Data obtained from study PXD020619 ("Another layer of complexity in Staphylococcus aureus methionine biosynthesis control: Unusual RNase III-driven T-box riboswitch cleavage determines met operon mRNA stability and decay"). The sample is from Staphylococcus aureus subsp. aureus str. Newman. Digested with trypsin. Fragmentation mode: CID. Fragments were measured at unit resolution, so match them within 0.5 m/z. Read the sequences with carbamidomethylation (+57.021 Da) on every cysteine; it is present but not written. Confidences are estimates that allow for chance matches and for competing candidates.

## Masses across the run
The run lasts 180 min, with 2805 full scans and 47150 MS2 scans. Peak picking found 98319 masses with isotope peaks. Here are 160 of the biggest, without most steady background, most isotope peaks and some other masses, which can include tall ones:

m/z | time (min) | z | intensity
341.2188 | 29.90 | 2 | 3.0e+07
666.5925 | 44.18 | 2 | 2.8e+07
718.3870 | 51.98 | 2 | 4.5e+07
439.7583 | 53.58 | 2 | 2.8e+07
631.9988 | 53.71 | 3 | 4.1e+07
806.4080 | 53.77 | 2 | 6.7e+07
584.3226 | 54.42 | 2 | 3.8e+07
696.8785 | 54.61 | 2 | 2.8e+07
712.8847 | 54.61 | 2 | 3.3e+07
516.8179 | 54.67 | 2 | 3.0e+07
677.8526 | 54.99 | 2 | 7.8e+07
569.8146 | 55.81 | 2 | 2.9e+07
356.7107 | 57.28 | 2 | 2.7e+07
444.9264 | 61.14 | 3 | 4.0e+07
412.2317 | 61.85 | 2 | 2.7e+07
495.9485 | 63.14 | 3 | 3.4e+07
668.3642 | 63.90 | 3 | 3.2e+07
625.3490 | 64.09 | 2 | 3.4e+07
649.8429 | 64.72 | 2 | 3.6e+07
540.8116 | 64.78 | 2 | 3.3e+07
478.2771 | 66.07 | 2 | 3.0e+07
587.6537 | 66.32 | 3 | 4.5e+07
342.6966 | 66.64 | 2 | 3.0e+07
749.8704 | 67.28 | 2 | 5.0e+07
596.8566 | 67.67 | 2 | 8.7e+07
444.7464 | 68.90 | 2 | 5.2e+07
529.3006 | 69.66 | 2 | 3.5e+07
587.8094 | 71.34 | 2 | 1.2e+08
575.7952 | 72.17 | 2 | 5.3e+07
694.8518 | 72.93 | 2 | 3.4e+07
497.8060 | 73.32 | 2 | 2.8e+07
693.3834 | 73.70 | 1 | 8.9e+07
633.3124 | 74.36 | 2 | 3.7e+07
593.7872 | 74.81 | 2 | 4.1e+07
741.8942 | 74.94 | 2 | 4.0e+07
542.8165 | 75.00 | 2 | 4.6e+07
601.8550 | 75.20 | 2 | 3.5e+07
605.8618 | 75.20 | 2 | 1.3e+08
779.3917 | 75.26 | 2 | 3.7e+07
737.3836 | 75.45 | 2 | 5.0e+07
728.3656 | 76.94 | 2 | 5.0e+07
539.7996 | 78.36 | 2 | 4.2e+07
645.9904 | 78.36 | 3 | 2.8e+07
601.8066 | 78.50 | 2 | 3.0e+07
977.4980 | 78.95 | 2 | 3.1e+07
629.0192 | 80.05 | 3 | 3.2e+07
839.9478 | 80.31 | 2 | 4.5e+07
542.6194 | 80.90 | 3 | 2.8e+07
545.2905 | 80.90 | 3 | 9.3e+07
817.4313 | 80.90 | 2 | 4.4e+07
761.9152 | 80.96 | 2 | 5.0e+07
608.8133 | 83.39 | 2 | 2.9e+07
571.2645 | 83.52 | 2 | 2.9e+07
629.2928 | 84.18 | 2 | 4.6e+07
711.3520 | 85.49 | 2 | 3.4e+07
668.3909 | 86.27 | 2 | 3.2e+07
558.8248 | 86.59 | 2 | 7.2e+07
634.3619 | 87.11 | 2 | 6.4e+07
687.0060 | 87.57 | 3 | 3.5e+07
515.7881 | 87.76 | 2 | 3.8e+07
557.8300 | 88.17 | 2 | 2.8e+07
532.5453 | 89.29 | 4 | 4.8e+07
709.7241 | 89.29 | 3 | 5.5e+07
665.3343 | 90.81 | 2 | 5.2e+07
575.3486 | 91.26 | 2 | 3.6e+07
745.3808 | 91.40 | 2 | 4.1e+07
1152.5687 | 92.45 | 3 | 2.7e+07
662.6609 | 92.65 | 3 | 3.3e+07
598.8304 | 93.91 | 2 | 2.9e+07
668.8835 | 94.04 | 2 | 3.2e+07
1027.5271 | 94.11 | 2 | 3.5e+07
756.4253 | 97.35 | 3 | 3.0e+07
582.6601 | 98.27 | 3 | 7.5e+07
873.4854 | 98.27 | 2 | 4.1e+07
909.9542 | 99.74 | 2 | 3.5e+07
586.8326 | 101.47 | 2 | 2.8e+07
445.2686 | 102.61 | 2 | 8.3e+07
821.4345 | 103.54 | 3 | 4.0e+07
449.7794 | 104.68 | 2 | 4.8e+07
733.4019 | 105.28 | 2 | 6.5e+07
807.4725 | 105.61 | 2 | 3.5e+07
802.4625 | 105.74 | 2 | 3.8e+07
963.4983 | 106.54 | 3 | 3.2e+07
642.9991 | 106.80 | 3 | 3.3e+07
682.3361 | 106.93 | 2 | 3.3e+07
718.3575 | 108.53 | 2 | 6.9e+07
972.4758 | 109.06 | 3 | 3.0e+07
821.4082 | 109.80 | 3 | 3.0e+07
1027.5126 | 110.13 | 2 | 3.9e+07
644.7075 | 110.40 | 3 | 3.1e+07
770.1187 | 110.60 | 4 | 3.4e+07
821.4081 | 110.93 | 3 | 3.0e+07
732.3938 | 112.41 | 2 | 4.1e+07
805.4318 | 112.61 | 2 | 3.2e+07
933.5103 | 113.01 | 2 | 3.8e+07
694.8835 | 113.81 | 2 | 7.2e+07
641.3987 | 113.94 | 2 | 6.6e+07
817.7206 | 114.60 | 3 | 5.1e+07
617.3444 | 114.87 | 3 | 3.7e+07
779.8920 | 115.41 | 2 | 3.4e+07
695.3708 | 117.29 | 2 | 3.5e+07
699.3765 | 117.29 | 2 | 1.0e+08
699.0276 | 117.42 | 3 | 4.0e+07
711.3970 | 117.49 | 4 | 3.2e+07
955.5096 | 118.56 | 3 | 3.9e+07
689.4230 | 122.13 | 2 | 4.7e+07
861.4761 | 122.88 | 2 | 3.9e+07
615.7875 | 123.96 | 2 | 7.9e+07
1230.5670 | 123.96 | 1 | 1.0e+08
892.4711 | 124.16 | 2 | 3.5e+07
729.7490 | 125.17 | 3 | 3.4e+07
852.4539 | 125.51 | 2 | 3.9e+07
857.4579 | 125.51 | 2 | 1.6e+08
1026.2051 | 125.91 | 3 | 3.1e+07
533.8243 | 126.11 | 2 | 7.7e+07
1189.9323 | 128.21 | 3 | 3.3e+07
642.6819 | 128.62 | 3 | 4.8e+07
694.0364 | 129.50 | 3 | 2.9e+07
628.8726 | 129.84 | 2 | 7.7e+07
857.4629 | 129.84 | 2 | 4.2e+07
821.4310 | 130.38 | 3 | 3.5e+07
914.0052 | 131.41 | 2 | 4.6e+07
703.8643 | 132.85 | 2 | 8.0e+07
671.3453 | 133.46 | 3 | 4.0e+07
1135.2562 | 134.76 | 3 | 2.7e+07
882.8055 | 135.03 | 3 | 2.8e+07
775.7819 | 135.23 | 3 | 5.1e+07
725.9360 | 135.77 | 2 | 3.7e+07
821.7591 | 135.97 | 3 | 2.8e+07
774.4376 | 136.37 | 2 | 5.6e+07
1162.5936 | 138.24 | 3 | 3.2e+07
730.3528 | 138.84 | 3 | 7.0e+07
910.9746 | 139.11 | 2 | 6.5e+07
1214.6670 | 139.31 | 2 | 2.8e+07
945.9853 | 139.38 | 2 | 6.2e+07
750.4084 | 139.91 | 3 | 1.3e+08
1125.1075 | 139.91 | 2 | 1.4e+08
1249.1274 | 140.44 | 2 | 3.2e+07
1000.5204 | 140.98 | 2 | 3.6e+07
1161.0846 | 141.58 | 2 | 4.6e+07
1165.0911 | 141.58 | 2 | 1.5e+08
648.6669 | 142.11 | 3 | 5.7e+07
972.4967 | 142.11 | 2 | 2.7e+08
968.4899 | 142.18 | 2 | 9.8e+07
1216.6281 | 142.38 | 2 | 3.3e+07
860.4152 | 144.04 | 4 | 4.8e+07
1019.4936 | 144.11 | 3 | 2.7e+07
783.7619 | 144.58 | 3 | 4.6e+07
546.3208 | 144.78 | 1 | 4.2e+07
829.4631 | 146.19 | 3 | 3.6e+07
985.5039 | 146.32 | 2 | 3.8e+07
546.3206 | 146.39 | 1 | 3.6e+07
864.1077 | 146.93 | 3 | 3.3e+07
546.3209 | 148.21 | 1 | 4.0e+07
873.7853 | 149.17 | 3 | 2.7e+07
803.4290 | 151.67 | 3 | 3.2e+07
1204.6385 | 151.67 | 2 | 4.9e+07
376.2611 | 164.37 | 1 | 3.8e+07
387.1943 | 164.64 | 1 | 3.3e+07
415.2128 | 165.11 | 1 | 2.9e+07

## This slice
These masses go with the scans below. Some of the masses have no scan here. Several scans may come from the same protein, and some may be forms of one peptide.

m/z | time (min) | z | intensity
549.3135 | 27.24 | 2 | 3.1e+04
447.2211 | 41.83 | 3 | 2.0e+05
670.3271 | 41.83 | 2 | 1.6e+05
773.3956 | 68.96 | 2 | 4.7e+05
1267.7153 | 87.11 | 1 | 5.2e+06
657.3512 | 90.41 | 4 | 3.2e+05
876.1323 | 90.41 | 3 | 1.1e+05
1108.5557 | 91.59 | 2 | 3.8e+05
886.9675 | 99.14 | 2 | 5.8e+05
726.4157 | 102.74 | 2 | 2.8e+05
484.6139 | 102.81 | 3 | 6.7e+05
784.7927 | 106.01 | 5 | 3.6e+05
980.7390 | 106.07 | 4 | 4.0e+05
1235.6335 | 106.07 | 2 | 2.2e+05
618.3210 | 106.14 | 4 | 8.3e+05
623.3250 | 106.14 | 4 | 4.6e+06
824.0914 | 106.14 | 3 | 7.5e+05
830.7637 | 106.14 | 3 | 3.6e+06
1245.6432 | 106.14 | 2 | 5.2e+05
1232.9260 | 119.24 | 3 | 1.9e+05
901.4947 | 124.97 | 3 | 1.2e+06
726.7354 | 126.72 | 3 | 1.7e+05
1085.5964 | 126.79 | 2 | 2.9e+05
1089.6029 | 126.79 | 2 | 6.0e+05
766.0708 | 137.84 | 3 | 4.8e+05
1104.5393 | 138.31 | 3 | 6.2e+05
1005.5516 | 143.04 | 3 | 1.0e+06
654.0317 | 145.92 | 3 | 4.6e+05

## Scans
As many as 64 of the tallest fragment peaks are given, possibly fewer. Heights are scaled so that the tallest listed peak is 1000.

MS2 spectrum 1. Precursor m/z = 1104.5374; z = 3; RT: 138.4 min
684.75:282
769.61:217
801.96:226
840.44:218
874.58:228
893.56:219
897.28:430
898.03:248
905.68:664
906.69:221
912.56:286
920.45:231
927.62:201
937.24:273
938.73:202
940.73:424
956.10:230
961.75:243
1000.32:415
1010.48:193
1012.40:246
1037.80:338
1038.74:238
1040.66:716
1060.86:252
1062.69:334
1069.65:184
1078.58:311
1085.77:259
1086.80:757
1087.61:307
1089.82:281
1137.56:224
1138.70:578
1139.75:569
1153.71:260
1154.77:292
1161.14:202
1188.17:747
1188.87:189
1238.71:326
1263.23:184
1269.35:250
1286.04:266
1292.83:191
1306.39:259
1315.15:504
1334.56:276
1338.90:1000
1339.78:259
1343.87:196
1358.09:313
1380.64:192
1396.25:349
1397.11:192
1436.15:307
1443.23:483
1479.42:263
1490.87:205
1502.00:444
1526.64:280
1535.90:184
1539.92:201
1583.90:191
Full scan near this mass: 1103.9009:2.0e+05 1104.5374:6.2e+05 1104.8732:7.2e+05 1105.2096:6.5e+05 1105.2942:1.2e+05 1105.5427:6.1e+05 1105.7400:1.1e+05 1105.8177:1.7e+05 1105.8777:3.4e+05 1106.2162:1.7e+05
Annotation: 684.75: y6 | 912.56: y8 | 1040.66: y9 | 1153.71: y10 | 1338.90: y12 | 1502.00: y13 | 893.56: y16++ | 937.24: y17++ | 1188.17: y21++ | 1238.71: y22++ | 1292.83: b11 | 1583.90: b14 | 1436.15: b25++ | 1479.42: b26++ | 1535.90: b27++ | 897.28: b16-H2O++ | 1339.78: y12 isotope
Putative peptide: MYVQLSNTPEEFSGNIYGQIQDLNQSLSK(+8.01) (0.90)

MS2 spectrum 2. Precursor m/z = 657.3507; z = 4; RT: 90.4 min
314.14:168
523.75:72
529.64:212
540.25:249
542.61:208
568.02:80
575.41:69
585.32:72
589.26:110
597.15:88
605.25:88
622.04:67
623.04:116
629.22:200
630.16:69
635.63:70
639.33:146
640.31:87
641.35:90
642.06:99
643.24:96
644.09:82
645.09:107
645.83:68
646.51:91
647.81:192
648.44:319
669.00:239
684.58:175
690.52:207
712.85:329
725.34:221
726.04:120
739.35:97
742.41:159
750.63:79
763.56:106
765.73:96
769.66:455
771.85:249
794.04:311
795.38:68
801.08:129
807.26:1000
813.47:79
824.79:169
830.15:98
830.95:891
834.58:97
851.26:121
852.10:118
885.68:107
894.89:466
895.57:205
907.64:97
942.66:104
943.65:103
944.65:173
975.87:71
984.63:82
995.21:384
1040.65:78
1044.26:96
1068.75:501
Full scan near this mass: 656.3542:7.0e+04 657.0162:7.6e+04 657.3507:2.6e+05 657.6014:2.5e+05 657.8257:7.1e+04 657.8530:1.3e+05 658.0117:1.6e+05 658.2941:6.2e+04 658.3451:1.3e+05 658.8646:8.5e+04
Annotation: 314.14: y2 | 540.25: y4 | 641.35: y5 | 742.41: y6 | 813.47: y7 | 669.00: y11++ | 794.04: y13++ | 851.26: y14++ | 894.89: y15++ | 597.15: y15+++ | 944.65: y16++ | 995.21: y17++ | 1068.75: y18++ | 712.85: y18+++ | 750.63: y19+++ | 769.66: y20+++ | 807.26: y21+++ | 830.95: y22+++ | 739.35: b7 | 1040.65: b10 | 589.26: b11++ | 645.83: b12++ | 1044.26: b19++ | 795.38: y7-H2O | 984.63: b18-H2O++ | 725.34: y12++ or y6-NH3 | 907.64: b16++ or b9-H2O
Putative peptide: K(+8.01)ALGIFTVSDHILR(+10.01)DEATTPEER(+10.01) (0.99)

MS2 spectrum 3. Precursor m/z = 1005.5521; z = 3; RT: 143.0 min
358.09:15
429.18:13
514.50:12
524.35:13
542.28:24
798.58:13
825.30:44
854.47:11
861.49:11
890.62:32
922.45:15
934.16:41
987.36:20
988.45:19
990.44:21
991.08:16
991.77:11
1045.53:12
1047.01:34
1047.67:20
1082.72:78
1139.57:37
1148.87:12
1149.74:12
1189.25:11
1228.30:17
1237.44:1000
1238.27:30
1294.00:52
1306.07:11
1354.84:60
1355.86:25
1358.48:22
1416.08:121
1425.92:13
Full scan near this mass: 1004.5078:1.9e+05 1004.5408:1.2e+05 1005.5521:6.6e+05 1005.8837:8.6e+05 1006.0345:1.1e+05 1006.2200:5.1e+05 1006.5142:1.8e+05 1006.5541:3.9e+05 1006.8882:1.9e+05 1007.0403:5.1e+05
Annotation: 934.16: y17++ | 990.44: y18++ | 1047.01: y19++ | 1082.72: y20++ | 1139.57: y21++ | 1237.44: y23++ | 825.30: y23+++ | 1294.00: y24++ | 1358.48: y25++ | 1416.08: y26++ | 542.28: b5
Putative peptide: AIDELPVIALLCTQAVGTSTIK(+8.01)DAEELK(+8.01) (0.90)

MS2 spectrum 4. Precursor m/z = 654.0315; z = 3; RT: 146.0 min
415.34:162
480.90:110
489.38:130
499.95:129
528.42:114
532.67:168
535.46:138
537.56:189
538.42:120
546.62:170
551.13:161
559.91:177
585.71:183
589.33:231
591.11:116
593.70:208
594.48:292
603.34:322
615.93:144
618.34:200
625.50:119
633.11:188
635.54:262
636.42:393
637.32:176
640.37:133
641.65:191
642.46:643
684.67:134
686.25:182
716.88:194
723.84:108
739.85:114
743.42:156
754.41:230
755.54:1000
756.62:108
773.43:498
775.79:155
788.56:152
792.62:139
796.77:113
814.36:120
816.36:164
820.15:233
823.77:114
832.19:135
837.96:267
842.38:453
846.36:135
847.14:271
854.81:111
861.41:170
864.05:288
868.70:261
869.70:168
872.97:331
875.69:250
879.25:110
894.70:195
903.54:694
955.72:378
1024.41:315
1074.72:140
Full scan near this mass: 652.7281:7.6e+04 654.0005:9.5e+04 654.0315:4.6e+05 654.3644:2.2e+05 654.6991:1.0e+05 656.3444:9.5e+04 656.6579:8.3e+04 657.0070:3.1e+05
Annotation: 415.34: y3 | 528.42: y4 | 642.46: y5 | 755.54: y6 | 868.70: y7 | 955.72: y8 | 559.91: y9++ | 872.97: y14++ | 743.42: b6 | 842.38: b7 | 603.34: b10++ | 716.88: b12++ | 773.43: b13++ | 847.14: b14++ | 903.54: b15++ | 756.62: y6 isotope | 869.70: y7 isotope
Putative peptide: SQFK(+8.01)DEVYSLLNIFLK(+8.01) (0.99)

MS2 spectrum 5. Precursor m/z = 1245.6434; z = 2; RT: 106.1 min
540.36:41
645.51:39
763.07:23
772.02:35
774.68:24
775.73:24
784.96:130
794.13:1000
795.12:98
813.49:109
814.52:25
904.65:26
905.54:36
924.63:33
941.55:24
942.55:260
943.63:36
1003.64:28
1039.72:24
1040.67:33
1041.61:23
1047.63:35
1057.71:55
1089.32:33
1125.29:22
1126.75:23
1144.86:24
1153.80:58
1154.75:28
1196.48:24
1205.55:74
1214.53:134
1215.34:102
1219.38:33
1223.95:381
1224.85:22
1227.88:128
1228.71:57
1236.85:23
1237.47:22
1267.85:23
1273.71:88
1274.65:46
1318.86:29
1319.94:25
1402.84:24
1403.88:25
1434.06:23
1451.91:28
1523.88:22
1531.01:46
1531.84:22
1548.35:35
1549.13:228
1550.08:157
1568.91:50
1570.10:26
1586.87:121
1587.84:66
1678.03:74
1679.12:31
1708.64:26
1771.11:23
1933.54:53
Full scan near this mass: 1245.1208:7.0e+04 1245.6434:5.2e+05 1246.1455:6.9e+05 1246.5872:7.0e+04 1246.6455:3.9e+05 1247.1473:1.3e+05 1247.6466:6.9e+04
Relative to scan 2, this peptide measures about 136.10 Da lighter. Recurring here: scan 2's y4, y7 and y13++. Moved by the same mass: that scan's b10 to 904.65 (b9 here).
Annotation: 540.36: y4 | 813.49: y7 | 942.55: y8 | 1057.71: y9 | 1586.87: y13 | 794.13: y13++ | 1125.29: y19++ | 904.65: b9 | 1041.61: b10 | 1154.75: b11 | 1267.85: b12 | 1434.06: b13 | 1549.13: b14 | 1678.03: b15 | 924.63: y8-H2O | 1318.86: y11-H2O | 1568.91: y13-H2O | 784.96: y13-H2O++ | 1771.11: y15-H2O | 1531.01: b14-H2O | 1126.75: a11 | 1236.85: prec-H2O++ | 814.52: y7 isotope | 943.63: y8 isotope | 1319.94: y11-H2O isotope | 1550.08: b14 isotope | 1570.10: y13-H2O isotope | 1587.84: y13 isotope | 1679.12: b15 isotope
Putative peptide: ALGIFTVSDHILR(+10.01)DEATTPEER(+10.01) (0.99)

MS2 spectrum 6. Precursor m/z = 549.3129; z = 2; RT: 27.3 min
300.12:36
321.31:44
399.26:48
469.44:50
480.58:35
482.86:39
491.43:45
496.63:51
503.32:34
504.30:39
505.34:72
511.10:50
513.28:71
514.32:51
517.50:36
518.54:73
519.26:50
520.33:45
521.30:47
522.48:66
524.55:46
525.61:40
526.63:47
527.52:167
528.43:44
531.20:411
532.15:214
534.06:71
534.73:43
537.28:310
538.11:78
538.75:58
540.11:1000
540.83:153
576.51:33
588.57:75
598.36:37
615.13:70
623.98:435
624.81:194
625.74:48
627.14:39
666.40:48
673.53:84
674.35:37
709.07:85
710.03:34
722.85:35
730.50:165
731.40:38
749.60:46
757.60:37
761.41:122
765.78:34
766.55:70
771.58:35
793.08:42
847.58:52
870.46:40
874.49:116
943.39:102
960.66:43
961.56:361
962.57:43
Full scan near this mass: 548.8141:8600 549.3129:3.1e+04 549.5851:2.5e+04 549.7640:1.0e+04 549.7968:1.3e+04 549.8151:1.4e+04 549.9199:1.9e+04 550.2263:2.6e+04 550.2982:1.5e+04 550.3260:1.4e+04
Annotation: 469.44: y4 | 598.36: y5 | 761.41: y6 | 874.49: y7 | 961.56: y8 | 943.39: b8 | 540.11: prec-H2O++ | 962.57: y8 isotope
Putative peptide: K(+8.01)SIYEQSVK(+8.01) (0.99)

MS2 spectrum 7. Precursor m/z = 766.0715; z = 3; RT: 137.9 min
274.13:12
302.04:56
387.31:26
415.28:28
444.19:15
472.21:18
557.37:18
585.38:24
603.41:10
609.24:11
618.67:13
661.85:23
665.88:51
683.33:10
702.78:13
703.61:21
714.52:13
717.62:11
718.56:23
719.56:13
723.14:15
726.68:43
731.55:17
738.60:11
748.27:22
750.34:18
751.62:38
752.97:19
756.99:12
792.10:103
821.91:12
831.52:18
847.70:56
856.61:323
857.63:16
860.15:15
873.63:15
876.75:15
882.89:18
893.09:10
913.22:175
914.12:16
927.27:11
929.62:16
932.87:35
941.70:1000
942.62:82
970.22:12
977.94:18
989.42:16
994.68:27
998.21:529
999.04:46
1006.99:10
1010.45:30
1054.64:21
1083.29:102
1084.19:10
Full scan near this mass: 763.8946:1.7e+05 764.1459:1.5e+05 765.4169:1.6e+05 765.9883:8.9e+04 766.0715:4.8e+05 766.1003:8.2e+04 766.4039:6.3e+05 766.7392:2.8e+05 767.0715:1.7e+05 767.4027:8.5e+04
Annotation: 718.56: y7 | 994.68: y9 | 661.85: y13++ | 726.68: y14++ | 792.10: y15++ | 856.61: y16++ | 913.22: y17++ | 941.70: y18++ | 998.21: y19++ | 665.88: y19+++ | 1054.64: y20++ | 703.61: y20+++ | 1083.29: y21++ | 302.04: b3 | 415.28: b4 | 585.38: b6 | 387.31: a4 | 719.56: y7 isotope
Putative peptide: MGILGIEMESAGLYLNAIHAGK(+8.01) (0.99)

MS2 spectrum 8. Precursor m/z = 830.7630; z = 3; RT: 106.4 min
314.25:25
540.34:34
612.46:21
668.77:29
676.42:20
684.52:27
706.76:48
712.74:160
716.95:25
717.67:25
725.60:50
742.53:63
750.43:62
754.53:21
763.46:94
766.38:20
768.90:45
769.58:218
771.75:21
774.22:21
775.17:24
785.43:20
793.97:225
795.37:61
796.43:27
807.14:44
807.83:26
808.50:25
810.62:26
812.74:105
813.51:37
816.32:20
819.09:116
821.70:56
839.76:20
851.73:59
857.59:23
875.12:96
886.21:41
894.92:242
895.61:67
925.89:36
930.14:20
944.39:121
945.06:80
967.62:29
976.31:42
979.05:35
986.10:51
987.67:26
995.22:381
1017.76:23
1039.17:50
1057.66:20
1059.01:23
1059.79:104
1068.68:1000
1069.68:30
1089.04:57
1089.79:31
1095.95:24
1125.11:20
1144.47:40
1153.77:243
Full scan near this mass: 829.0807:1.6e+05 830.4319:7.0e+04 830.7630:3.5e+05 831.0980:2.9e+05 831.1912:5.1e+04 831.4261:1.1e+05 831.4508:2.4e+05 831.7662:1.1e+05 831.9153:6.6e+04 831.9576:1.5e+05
Same neutral mass as scan 5, at another charge and at about the same time. Shared peaks include that scan's y4, y9 and y13++.
Annotation: 314.25: y2 | 540.34: y4 | 742.53: y6 | 1057.66: y9 | 725.60: y12++ | 793.97: y13++ | 894.92: y15++ | 944.39: y16++ | 995.22: y17++ | 1068.68: y18++ | 712.74: y18+++ | 875.12: b16++ | 1089.04: b20++ | 795.37: y7-H2O | 1059.79: y18-H2O++ | 763.46: y20-H2O+++ or b21-H2O+++ | 769.58: y20+++ or b21+++ | 1153.77: y20++ or b21++
Putative peptide: ALGIFTVSDHILR(+10.01)DEATTPEER(+10.01) (0.99)

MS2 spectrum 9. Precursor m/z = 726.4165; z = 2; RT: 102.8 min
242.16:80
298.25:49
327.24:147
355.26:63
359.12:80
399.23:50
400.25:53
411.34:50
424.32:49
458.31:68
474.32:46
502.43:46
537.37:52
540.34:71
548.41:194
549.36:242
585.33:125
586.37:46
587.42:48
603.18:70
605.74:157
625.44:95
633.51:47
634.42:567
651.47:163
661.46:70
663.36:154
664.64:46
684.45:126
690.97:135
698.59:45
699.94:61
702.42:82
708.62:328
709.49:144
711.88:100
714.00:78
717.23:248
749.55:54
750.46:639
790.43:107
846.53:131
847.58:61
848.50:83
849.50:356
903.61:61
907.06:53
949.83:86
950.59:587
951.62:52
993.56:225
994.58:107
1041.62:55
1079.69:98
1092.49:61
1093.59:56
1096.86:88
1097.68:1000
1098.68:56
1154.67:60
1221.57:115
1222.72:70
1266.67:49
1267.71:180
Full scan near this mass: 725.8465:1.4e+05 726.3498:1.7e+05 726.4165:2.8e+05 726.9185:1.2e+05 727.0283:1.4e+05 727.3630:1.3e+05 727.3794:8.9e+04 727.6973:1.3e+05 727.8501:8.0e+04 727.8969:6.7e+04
Relative to scan 5, this peptide measures about 1038.45 Da lighter. Shared peaks include that scan's b10 and b11. Shifted by that mass, divided by the ion's charge: scan 5's y13 to 548.41 (y4 here), y19++ to 605.74 (y10++ here).
Annotation: 298.25: y2 | 411.34: y3 | 548.41: y4 | 663.36: y5 | 750.46: y6 | 849.50: y7 | 950.59: y8 | 1097.68: y9 | 549.36: y9++ | 605.74: y10++ | 690.97: y12++ | 242.16: b3 | 355.26: b4 | 502.43: b5 | 702.42: b7 | 1041.62: b10 | 1154.67: b11 | 1079.69: y9-H2O | 540.34: y9-H2O++ | 585.33: b6-H2O | 684.45: b7-H2O | 327.24: a4 | 474.32: a5 | 625.44: y11-H2O++ or b12-H2O++ | 634.42: y11++ or b12++ | 1267.71: y11 or b12 | 717.23: prec-H2O++ | 951.62: y8 isotope | 1098.68: y9 isotope
Putative peptide: ALGIFTVSDHILR(+10.01) (0.99)

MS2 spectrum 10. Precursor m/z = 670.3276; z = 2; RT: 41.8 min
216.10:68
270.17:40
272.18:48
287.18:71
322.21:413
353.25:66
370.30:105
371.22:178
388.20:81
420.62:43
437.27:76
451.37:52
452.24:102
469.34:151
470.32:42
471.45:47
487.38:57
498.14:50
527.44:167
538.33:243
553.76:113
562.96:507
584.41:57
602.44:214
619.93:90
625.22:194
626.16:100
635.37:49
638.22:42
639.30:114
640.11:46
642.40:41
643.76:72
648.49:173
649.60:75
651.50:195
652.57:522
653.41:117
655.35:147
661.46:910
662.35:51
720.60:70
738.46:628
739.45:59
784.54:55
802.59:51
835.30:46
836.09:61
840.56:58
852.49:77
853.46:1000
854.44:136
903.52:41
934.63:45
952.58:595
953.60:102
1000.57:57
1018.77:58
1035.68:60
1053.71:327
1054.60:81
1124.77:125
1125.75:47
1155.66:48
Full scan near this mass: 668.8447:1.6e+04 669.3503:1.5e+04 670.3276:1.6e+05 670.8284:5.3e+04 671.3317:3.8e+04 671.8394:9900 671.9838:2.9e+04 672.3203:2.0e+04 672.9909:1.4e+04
Annotation: 322.21: y2 | 437.27: y3 | 538.33: y4 | 651.50: y5 | 738.46: y6 | 853.46: y7 | 952.58: y8 | 1053.71: y9 | 527.44: y9++ | 1124.77: y10 | 562.96: y10++ | 619.93: y11++ | 216.10: b2 | 287.18: b3 | 388.20: b4 | 487.38: b5 | 602.44: b6 | 802.59: b8 | 903.52: b9 | 1155.66: b11 | 720.60: y6-H2O | 934.63: y8-H2O | 1035.68: y9-H2O | 270.17: b3-NH3 | 370.30: b4-H2O | 371.22: b4-NH3 | 469.34: b5-H2O | 584.41: b6-H2O | 784.54: b8-H2O | 1000.57: b10-H2O | 661.46: prec-H2O++ | 739.45: y6 isotope | 854.44: y7 isotope | 953.60: y8 isotope | 1054.60: y9 isotope | 1125.75: y10 isotope
Putative peptide: TNATVDSLTDHR(+10.01) (0.99)

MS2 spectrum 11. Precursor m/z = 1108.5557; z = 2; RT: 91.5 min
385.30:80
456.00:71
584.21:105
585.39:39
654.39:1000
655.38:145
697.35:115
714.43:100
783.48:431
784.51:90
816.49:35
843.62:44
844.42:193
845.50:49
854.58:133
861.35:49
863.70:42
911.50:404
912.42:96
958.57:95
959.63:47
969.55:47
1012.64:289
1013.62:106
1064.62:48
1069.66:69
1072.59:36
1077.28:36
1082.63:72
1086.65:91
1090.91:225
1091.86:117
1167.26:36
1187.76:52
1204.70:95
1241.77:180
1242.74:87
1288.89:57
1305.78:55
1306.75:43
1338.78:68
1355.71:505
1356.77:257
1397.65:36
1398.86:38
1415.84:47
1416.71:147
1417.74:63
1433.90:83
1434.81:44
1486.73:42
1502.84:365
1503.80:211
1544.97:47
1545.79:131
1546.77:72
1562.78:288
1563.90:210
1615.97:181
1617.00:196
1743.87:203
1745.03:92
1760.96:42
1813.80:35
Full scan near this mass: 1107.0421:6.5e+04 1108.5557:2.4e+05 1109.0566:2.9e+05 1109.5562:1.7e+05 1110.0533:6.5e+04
Annotation: 385.30: y3 | 654.39: y6 | 783.48: y7 | 854.58: y8 | 911.50: y9 | 1012.64: y10 | 1241.77: y12 | 1355.71: y13 | 1502.84: y14 | 1615.97: y15 | 714.43: b7 | 861.35: b8 | 1204.70: b11 | 1305.78: b12 | 1433.90: b14 | 1562.78: b15 | 1760.96: b17 | 1338.78: y13-NH3 | 863.70: y16-H2O++ | 584.21: b6-NH3 | 697.35: b7-NH3 | 843.62: b8-H2O | 844.42: b8-NH3 | 958.57: b9-NH3 | 1086.65: b10-NH3 | 1415.84: b14-H2O | 1416.71: b14-NH3 | 1545.79: b15-NH3 | 1813.80: b18-H2O | 1743.87: y16 or b17-NH3 | 585.39: b6-NH3 isotope | 655.38: y6 isotope | 784.51: y7 isotope | 845.50: b8-NH3 isotope | 912.42: y9 isotope | 959.63: b9-NH3 isotope | 1013.62: y10 isotope | 1242.74: y12 isotope | 1306.75: b12 isotope | 1356.77: y13 isotope | 1417.74: b14-NH3 isotope | 1434.81: b14 isotope | 1503.80: y14 isotope | 1546.77: b15-NH3 isotope | 1563.90: b15 isotope | 1617.00: y15 isotope
Putative peptide: MGGNIQLFNQTTGAEPTASIR(+10.01) (0.99)

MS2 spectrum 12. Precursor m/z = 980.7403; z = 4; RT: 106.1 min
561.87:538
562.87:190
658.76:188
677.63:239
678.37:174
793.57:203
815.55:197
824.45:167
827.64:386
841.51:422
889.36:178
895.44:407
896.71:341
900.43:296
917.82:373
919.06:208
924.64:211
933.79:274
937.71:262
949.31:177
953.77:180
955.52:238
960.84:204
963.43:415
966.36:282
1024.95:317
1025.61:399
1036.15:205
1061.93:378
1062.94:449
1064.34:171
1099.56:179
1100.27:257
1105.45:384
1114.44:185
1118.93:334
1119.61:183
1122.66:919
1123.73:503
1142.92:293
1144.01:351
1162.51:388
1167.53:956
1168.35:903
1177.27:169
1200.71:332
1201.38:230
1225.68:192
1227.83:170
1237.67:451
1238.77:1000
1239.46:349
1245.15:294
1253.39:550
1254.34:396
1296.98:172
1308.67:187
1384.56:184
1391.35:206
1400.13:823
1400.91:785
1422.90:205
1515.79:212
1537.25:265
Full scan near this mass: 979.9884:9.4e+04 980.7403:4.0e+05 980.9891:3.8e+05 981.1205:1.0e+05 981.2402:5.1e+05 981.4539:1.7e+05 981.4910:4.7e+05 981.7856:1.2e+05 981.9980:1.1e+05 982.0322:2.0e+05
Annotation: 924.64: y7 | 1025.61: y8 | 1122.66: y9 | 561.87: y9++ | 1237.67: y10 | 1308.67: y11 | 1061.93: y18++ | 1118.93: y19++ | 1024.95: y28+++ | 1062.94: y29+++ | 1105.45: y30+++ | 895.44: b26+++ | 1400.13: b27++ | 793.57: b16++ or y13++ | 1123.73: y9 isotope
Putative peptide: AK(+8.01)NVADQIGATTHVGNVLSSDTFYNADPTFNDAWK(+8.01)K(+8.01) (0.99)

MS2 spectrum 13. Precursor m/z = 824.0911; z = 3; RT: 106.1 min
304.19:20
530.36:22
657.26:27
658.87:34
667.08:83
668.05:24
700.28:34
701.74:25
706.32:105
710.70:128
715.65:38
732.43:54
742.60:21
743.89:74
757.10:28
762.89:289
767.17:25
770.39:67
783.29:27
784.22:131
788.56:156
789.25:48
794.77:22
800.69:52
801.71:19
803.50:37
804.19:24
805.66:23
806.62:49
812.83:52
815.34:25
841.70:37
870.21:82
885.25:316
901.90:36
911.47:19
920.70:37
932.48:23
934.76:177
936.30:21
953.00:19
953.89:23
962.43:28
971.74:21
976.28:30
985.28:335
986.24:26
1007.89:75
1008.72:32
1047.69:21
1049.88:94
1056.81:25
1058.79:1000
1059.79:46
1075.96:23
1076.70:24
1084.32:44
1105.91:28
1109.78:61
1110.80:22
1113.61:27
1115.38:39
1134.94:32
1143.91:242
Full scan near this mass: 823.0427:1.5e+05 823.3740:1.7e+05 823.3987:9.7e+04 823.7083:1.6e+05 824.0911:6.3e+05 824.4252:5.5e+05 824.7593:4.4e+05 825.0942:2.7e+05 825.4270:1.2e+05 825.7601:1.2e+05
Compared with scan 8, this peptide measures about 20.02 Da lighter. Shifted by that mass, divided by the ion's charge: that scan's y13++ to 784.22, y15++ to 885.25, y16++ to 934.76, y17++ to 985.28, y18++ to 1058.79.
Annotation: 304.19: y2 | 530.36: y4 | 732.43: y6 | 803.50: y7 | 932.48: y8 | 658.87: y11++ | 784.22: y13++ | 885.25: y15++ | 934.76: y16++ | 985.28: y17++ | 1058.79: y18++ | 1143.91: y20++ | 762.89: y20+++ | 870.21: b16++ | 920.70: b17++ | 706.32: y18+++ or y12-H2O++ | 1049.88: y18-H2O++ or y18-NH3++
Putative peptide: ALGIFTVSDHILRDEATTPEER (0.99)

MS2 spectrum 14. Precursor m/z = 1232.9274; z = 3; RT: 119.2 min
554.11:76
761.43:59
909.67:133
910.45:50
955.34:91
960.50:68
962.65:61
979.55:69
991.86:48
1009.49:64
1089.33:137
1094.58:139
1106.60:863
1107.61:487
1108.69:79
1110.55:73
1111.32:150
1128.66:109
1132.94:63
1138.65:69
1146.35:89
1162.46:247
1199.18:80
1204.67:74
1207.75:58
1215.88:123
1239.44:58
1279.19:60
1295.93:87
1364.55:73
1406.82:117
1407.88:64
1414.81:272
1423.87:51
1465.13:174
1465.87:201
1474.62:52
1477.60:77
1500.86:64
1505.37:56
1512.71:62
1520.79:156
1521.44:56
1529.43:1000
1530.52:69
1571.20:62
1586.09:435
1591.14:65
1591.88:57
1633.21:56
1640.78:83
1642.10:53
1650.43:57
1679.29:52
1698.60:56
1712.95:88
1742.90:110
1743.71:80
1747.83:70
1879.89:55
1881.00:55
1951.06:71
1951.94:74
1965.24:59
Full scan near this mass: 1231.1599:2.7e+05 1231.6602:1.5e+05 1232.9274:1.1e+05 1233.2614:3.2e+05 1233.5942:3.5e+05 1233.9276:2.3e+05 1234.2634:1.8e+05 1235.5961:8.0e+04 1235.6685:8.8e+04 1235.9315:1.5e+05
Annotation: 761.43: y6 | 1009.49: y8 | 1106.60: y9 | 554.11: y9++ | 1406.82: y12 | 1110.55: y19++ | 1465.13: y26++ | 1207.75: b12 | 1879.89: b19 | 1146.35: b22++ | 1204.67: y10-NH3 | 909.67: y15++ or y24+++ | 1640.78: y30-H2O++ or y30-NH3++ | 1107.61: y9 isotope | 1407.88: y12 isotope | 1881.00: b19 isotope
Putative peptide: NVADQIGATTHVGNVLSSDTFYNADPTFNDAWKK (0.90)

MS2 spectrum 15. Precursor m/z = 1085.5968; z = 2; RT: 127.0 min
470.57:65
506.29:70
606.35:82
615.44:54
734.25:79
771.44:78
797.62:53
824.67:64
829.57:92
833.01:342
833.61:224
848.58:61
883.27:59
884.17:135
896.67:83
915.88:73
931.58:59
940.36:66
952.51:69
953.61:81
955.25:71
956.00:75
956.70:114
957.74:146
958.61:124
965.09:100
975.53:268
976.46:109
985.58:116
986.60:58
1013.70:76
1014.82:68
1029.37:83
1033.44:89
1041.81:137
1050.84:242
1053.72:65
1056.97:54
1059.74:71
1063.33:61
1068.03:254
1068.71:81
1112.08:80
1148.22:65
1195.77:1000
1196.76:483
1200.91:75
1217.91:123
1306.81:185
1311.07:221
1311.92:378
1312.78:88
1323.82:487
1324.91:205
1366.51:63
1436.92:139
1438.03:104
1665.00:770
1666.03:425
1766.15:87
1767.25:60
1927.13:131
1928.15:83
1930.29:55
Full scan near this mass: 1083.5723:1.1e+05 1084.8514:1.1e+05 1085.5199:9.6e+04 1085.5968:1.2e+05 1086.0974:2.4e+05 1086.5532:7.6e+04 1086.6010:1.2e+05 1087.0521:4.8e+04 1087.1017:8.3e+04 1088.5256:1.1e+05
Annotation: 771.44: y7 | 985.58: y9 | 1195.77: y11 | 1323.82: y12 | 1436.92: y13 | 1665.00: y15 | 833.01: y15++ | 1766.15: y16 | 965.09: y17++ | 1029.37: y18++ | 506.29: b4 | 975.53: b8 | 1927.13: b17 | 1306.81: y12-NH3 | 829.57: b7-H2O | 976.46: b8 isotope | 986.60: y9 isotope | 1196.76: y11 isotope | 1324.91: y12 isotope | 1438.03: y13 isotope | 1666.03: y15 isotope | 1767.25: y16 isotope | 1928.15: b17 isotope
Putative peptide: IQYTPMLQPITIEGELVPK (0.99)

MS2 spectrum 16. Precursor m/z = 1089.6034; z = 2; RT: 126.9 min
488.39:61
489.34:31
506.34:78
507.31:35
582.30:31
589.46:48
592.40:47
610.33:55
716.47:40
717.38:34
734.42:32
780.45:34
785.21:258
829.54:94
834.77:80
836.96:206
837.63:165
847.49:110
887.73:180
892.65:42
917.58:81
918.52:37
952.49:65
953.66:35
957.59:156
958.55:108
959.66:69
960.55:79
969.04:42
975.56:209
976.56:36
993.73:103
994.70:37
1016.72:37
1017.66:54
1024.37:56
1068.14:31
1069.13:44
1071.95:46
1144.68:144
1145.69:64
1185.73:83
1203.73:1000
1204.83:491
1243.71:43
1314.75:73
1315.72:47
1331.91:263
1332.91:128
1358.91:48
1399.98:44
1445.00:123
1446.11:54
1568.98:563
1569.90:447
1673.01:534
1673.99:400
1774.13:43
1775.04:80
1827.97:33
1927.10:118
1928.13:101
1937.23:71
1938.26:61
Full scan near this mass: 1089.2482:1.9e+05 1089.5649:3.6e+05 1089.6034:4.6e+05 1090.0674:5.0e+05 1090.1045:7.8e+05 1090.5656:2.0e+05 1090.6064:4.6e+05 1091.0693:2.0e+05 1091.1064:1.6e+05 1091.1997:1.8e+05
Against scan 15, this peptide measures about 8.01 Da heavier. Recurring here: that scan's b4, b8 and b17. Moved by the same mass: that scan's y9 to 993.73, y11 to 1203.73, y12 to 1331.91, y13 to 1445.00, y15 to 1673.01.
Annotation: 892.65: y8 | 993.73: y9 | 1203.73: y11 | 1331.91: y12 | 1445.00: y13 | 1673.01: y15 | 836.96: y15++ | 1774.13: y16 | 887.73: y16++ | 1937.23: y17 | 969.04: y17++ | 506.34: b4 | 734.42: b6 | 847.49: b7 | 975.56: b8 | 1185.73: b10 | 1399.98: b12 | 1827.97: b16 | 1927.10: b17 | 1314.75: y12-NH3 | 716.47: b6-H2O | 829.54: b7-H2O | 957.59: b8-H2O | 507.31: b4 isotope | 994.70: y9 isotope | 1204.83: y11 isotope | 1315.72: y12-NH3 isotope | 1332.91: y12 isotope | 1446.11: y13 isotope | 1673.99: y15 isotope | 1928.13: b17 isotope | 1938.26: y17 isotope
Putative peptide: IQYTPMLQPITIEGELVPK(+8.01) (0.99)

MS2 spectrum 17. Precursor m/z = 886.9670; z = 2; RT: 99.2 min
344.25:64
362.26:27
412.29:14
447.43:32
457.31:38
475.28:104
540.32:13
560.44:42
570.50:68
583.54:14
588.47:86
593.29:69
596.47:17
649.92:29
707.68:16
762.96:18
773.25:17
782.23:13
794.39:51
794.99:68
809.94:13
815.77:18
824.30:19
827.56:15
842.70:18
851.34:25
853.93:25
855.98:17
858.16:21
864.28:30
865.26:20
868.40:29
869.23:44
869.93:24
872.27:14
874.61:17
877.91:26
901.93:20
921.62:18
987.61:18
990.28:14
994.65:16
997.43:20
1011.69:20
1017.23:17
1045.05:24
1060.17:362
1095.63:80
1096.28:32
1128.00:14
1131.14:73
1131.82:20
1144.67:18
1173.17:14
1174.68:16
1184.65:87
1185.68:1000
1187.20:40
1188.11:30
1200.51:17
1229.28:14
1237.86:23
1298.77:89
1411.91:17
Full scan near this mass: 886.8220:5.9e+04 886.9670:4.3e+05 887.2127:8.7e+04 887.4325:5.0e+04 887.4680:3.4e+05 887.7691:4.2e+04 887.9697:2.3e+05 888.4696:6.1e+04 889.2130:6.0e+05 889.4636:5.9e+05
Annotation: 1185.68: y10 | 593.29: y10++ | 1298.77: y11 | 649.92: y11++ | 362.26: b3 | 475.28: b4 | 588.47: b5 | 344.25: b3-H2O | 457.31: b4-H2O | 570.50: b5-H2O | 447.43: a4 | 560.44: a5
Putative peptide: FTIIIPTCNNEATIR(+10.01) (0.99)

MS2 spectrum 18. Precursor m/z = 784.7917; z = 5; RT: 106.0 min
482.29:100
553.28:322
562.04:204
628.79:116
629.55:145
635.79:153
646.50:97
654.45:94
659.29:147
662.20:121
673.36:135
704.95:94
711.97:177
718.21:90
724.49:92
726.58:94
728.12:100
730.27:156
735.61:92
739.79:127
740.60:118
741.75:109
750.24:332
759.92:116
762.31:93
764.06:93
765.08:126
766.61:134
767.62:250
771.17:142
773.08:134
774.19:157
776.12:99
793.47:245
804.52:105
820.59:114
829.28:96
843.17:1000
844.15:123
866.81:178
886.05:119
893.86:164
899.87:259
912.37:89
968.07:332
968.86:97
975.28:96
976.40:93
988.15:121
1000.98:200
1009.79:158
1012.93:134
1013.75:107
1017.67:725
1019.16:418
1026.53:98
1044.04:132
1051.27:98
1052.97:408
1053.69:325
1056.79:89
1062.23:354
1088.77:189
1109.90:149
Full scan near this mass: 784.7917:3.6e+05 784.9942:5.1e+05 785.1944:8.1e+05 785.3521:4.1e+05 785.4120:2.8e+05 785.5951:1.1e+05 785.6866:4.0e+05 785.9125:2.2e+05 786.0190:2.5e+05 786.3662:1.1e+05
Annotation: 1062.23: y18++ | 843.17: b17++ | 1044.04: b21++ | 793.47: b16++ or y13++
Putative peptide: AK(+8.01)NVADQIGATTHVGNVLSSDTFYNADPTFNDAWK(+8.01)K(+8.01) (0.85)

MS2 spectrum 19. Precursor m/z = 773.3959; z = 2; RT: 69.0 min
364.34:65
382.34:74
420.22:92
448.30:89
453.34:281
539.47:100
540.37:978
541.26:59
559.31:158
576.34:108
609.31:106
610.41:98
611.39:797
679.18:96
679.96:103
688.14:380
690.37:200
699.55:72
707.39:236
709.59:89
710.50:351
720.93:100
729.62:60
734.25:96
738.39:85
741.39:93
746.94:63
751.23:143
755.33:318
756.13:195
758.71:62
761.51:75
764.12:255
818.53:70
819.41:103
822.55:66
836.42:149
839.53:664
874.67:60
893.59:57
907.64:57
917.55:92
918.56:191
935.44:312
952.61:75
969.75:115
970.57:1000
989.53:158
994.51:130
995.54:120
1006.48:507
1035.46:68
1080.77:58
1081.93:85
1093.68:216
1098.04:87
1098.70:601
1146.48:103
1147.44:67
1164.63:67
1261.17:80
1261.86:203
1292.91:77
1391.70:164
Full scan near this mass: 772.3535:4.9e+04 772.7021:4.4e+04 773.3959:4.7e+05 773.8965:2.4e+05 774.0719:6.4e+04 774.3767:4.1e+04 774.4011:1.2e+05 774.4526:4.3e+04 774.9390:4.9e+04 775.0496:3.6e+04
Annotation: 382.34: y3 | 453.34: y4 | 540.37: y5 | 611.39: y6 | 710.50: y7 | 839.53: y8 | 970.57: y9 | 1098.70: y10 | 448.30: b4 | 576.34: b5 | 707.39: b6 | 836.42: b7 | 935.44: b8 | 1006.48: b9 | 1093.68: b10 | 1164.63: b11 | 1391.70: b13 | 364.34: y3-H2O | 822.55: y8-NH3 | 952.61: y9-H2O | 559.31: b5-NH3 | 690.37: b6-NH3 | 818.53: b7-H2O | 819.41: b7-NH3 | 917.55: b8-H2O | 989.53: b9-NH3 | 1146.48: b11-H2O | 420.22: a4 or y8++ | 541.26: y5 isotope | 1147.44: b11-H2O isotope
Putative peptide: GINYQMEVASAQVK(+8.01) (0.99)

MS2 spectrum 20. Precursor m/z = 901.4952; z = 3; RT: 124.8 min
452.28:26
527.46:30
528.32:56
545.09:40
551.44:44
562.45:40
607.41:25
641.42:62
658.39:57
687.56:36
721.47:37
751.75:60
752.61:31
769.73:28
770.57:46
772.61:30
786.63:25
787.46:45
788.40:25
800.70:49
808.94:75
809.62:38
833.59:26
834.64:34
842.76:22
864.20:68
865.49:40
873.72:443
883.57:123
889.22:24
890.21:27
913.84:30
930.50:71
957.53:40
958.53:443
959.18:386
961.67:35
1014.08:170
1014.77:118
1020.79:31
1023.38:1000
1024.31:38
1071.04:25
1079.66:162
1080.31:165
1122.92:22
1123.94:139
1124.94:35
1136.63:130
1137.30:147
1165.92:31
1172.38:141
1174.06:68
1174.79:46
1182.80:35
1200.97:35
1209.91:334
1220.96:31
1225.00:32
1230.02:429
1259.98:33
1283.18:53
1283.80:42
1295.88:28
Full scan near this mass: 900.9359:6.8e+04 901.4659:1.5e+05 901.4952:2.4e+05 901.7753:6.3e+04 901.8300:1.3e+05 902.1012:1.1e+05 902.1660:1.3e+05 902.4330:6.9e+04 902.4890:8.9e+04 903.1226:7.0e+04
Annotation: 551.44: y5 | 687.56: y6 | 800.70: y7 | 913.84: y8 | 1123.94: y10 | 1225.00: y11 | 751.75: y13++ | 873.72: y15++ | 958.53: y17++ | 1023.38: y18++ | 1079.66: y19++ | 1136.63: y20++ | 1172.38: y21++ | 1230.02: y22++ | 787.46: b7 | 957.53: b9 | 1014.08: y18-H2O++ | 528.32: b5-NH3 | 641.42: b6-NH3 | 788.40: b7 isotope | 1124.94: y10 isotope
Putative peptide: LMDANIEGIEDNYTPLIIK(+8.01)PSVIK(+8.01) (0.99)

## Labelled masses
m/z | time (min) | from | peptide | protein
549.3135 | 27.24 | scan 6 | K(+8.01)SIYEQSVK(+8.01) | icaR
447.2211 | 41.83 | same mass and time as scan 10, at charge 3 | TNATVDSLTDHR(+10.01) | aroA
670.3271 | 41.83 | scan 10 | TNATVDSLTDHR(+10.01) | aroA
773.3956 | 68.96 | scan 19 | GINYQMEVASAQVK(+8.01) | aroA
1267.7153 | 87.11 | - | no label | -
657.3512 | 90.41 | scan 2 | K(+8.01)ALGIFTVSDHILR(+10.01)DEATTPEER(+10.01) | deoD
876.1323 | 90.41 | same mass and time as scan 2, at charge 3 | K(+8.01)ALGIFTVSDHILR(+10.01)DEATTPEER(+10.01) | deoD
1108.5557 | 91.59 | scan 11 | MGGNIQLFNQTTGAEPTASIR(+10.01) | aroA
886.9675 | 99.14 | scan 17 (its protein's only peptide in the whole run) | FTIIIPTCNNEATIR(+10.01) | tagX (rests on one peptide)
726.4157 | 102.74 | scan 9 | ALGIFTVSDHILR(+10.01) | deoD
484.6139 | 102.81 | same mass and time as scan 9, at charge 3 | ALGIFTVSDHILR(+10.01) | deoD
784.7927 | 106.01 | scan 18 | AK(+8.01)NVADQIGATTHVGNVLSSDTFYNADPTFNDAWK(+8.01)K(+8.01) | deoD
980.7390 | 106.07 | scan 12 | AK(+8.01)NVADQIGATTHVGNVLSSDTFYNADPTFNDAWK(+8.01)K(+8.01) | deoD
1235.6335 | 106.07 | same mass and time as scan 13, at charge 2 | ALGIFTVSDHILRDEATTPEER | deoD
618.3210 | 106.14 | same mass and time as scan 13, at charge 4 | ALGIFTVSDHILRDEATTPEER | deoD
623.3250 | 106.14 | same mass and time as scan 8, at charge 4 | ALGIFTVSDHILR(+10.01)DEATTPEER(+10.01) | deoD
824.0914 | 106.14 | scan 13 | ALGIFTVSDHILRDEATTPEER | deoD
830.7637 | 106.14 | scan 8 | ALGIFTVSDHILR(+10.01)DEATTPEER(+10.01) | deoD
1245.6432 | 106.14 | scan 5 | ALGIFTVSDHILR(+10.01)DEATTPEER(+10.01) | deoD
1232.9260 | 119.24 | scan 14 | NVADQIGATTHVGNVLSSDTFYNADPTFNDAWKK | deoD
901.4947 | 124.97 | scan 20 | LMDANIEGIEDNYTPLIIK(+8.01)PSVIK(+8.01) | aroA
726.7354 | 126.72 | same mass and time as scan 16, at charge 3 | IQYTPMLQPITIEGELVPK(+8.01) | aroA
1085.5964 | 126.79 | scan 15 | IQYTPMLQPITIEGELVPK | aroA
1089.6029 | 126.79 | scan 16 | IQYTPMLQPITIEGELVPK(+8.01) | aroA
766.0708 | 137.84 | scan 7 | MGILGIEMESAGLYLNAIHAGK(+8.01) | deoD
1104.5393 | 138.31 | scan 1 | MYVQLSNTPEEFSGNIYGQIQDLNQSLSK(+8.01) | icaR
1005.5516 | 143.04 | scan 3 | AIDELPVIALLCTQAVGTSTIK(+8.01)DAEELK(+8.01) | aroA
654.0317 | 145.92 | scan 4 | SQFK(+8.01)DEVYSLLNIFLK(+8.01) | icaR

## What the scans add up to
- Scans 1, 4 and 6: 3 peptides of Biofilm operon icaADBC HTH-type negative transcriptional regulator IcaR (icaR, A6QKF4). These scans cover residues 45-53, 95-123 and 170-185 of its 186 residues.
- Scans 2, 5, 7, 8, 9, 12, 13, 14 and 18: 6 peptides of Purine nucleoside phosphorylase DeoD-type (deoD, A0A0H3K9T7). These scans cover residues 140-220 of its 236 residues.
- Scans 3, 10, 11, 15, 16, 19 and 20: 6 peptides of 3-phosphoshikimate 1-carboxyvinyltransferase (aroA, A6QH15). These scans cover residues 134-171, 275-342 and 379-390 of its 432 residues.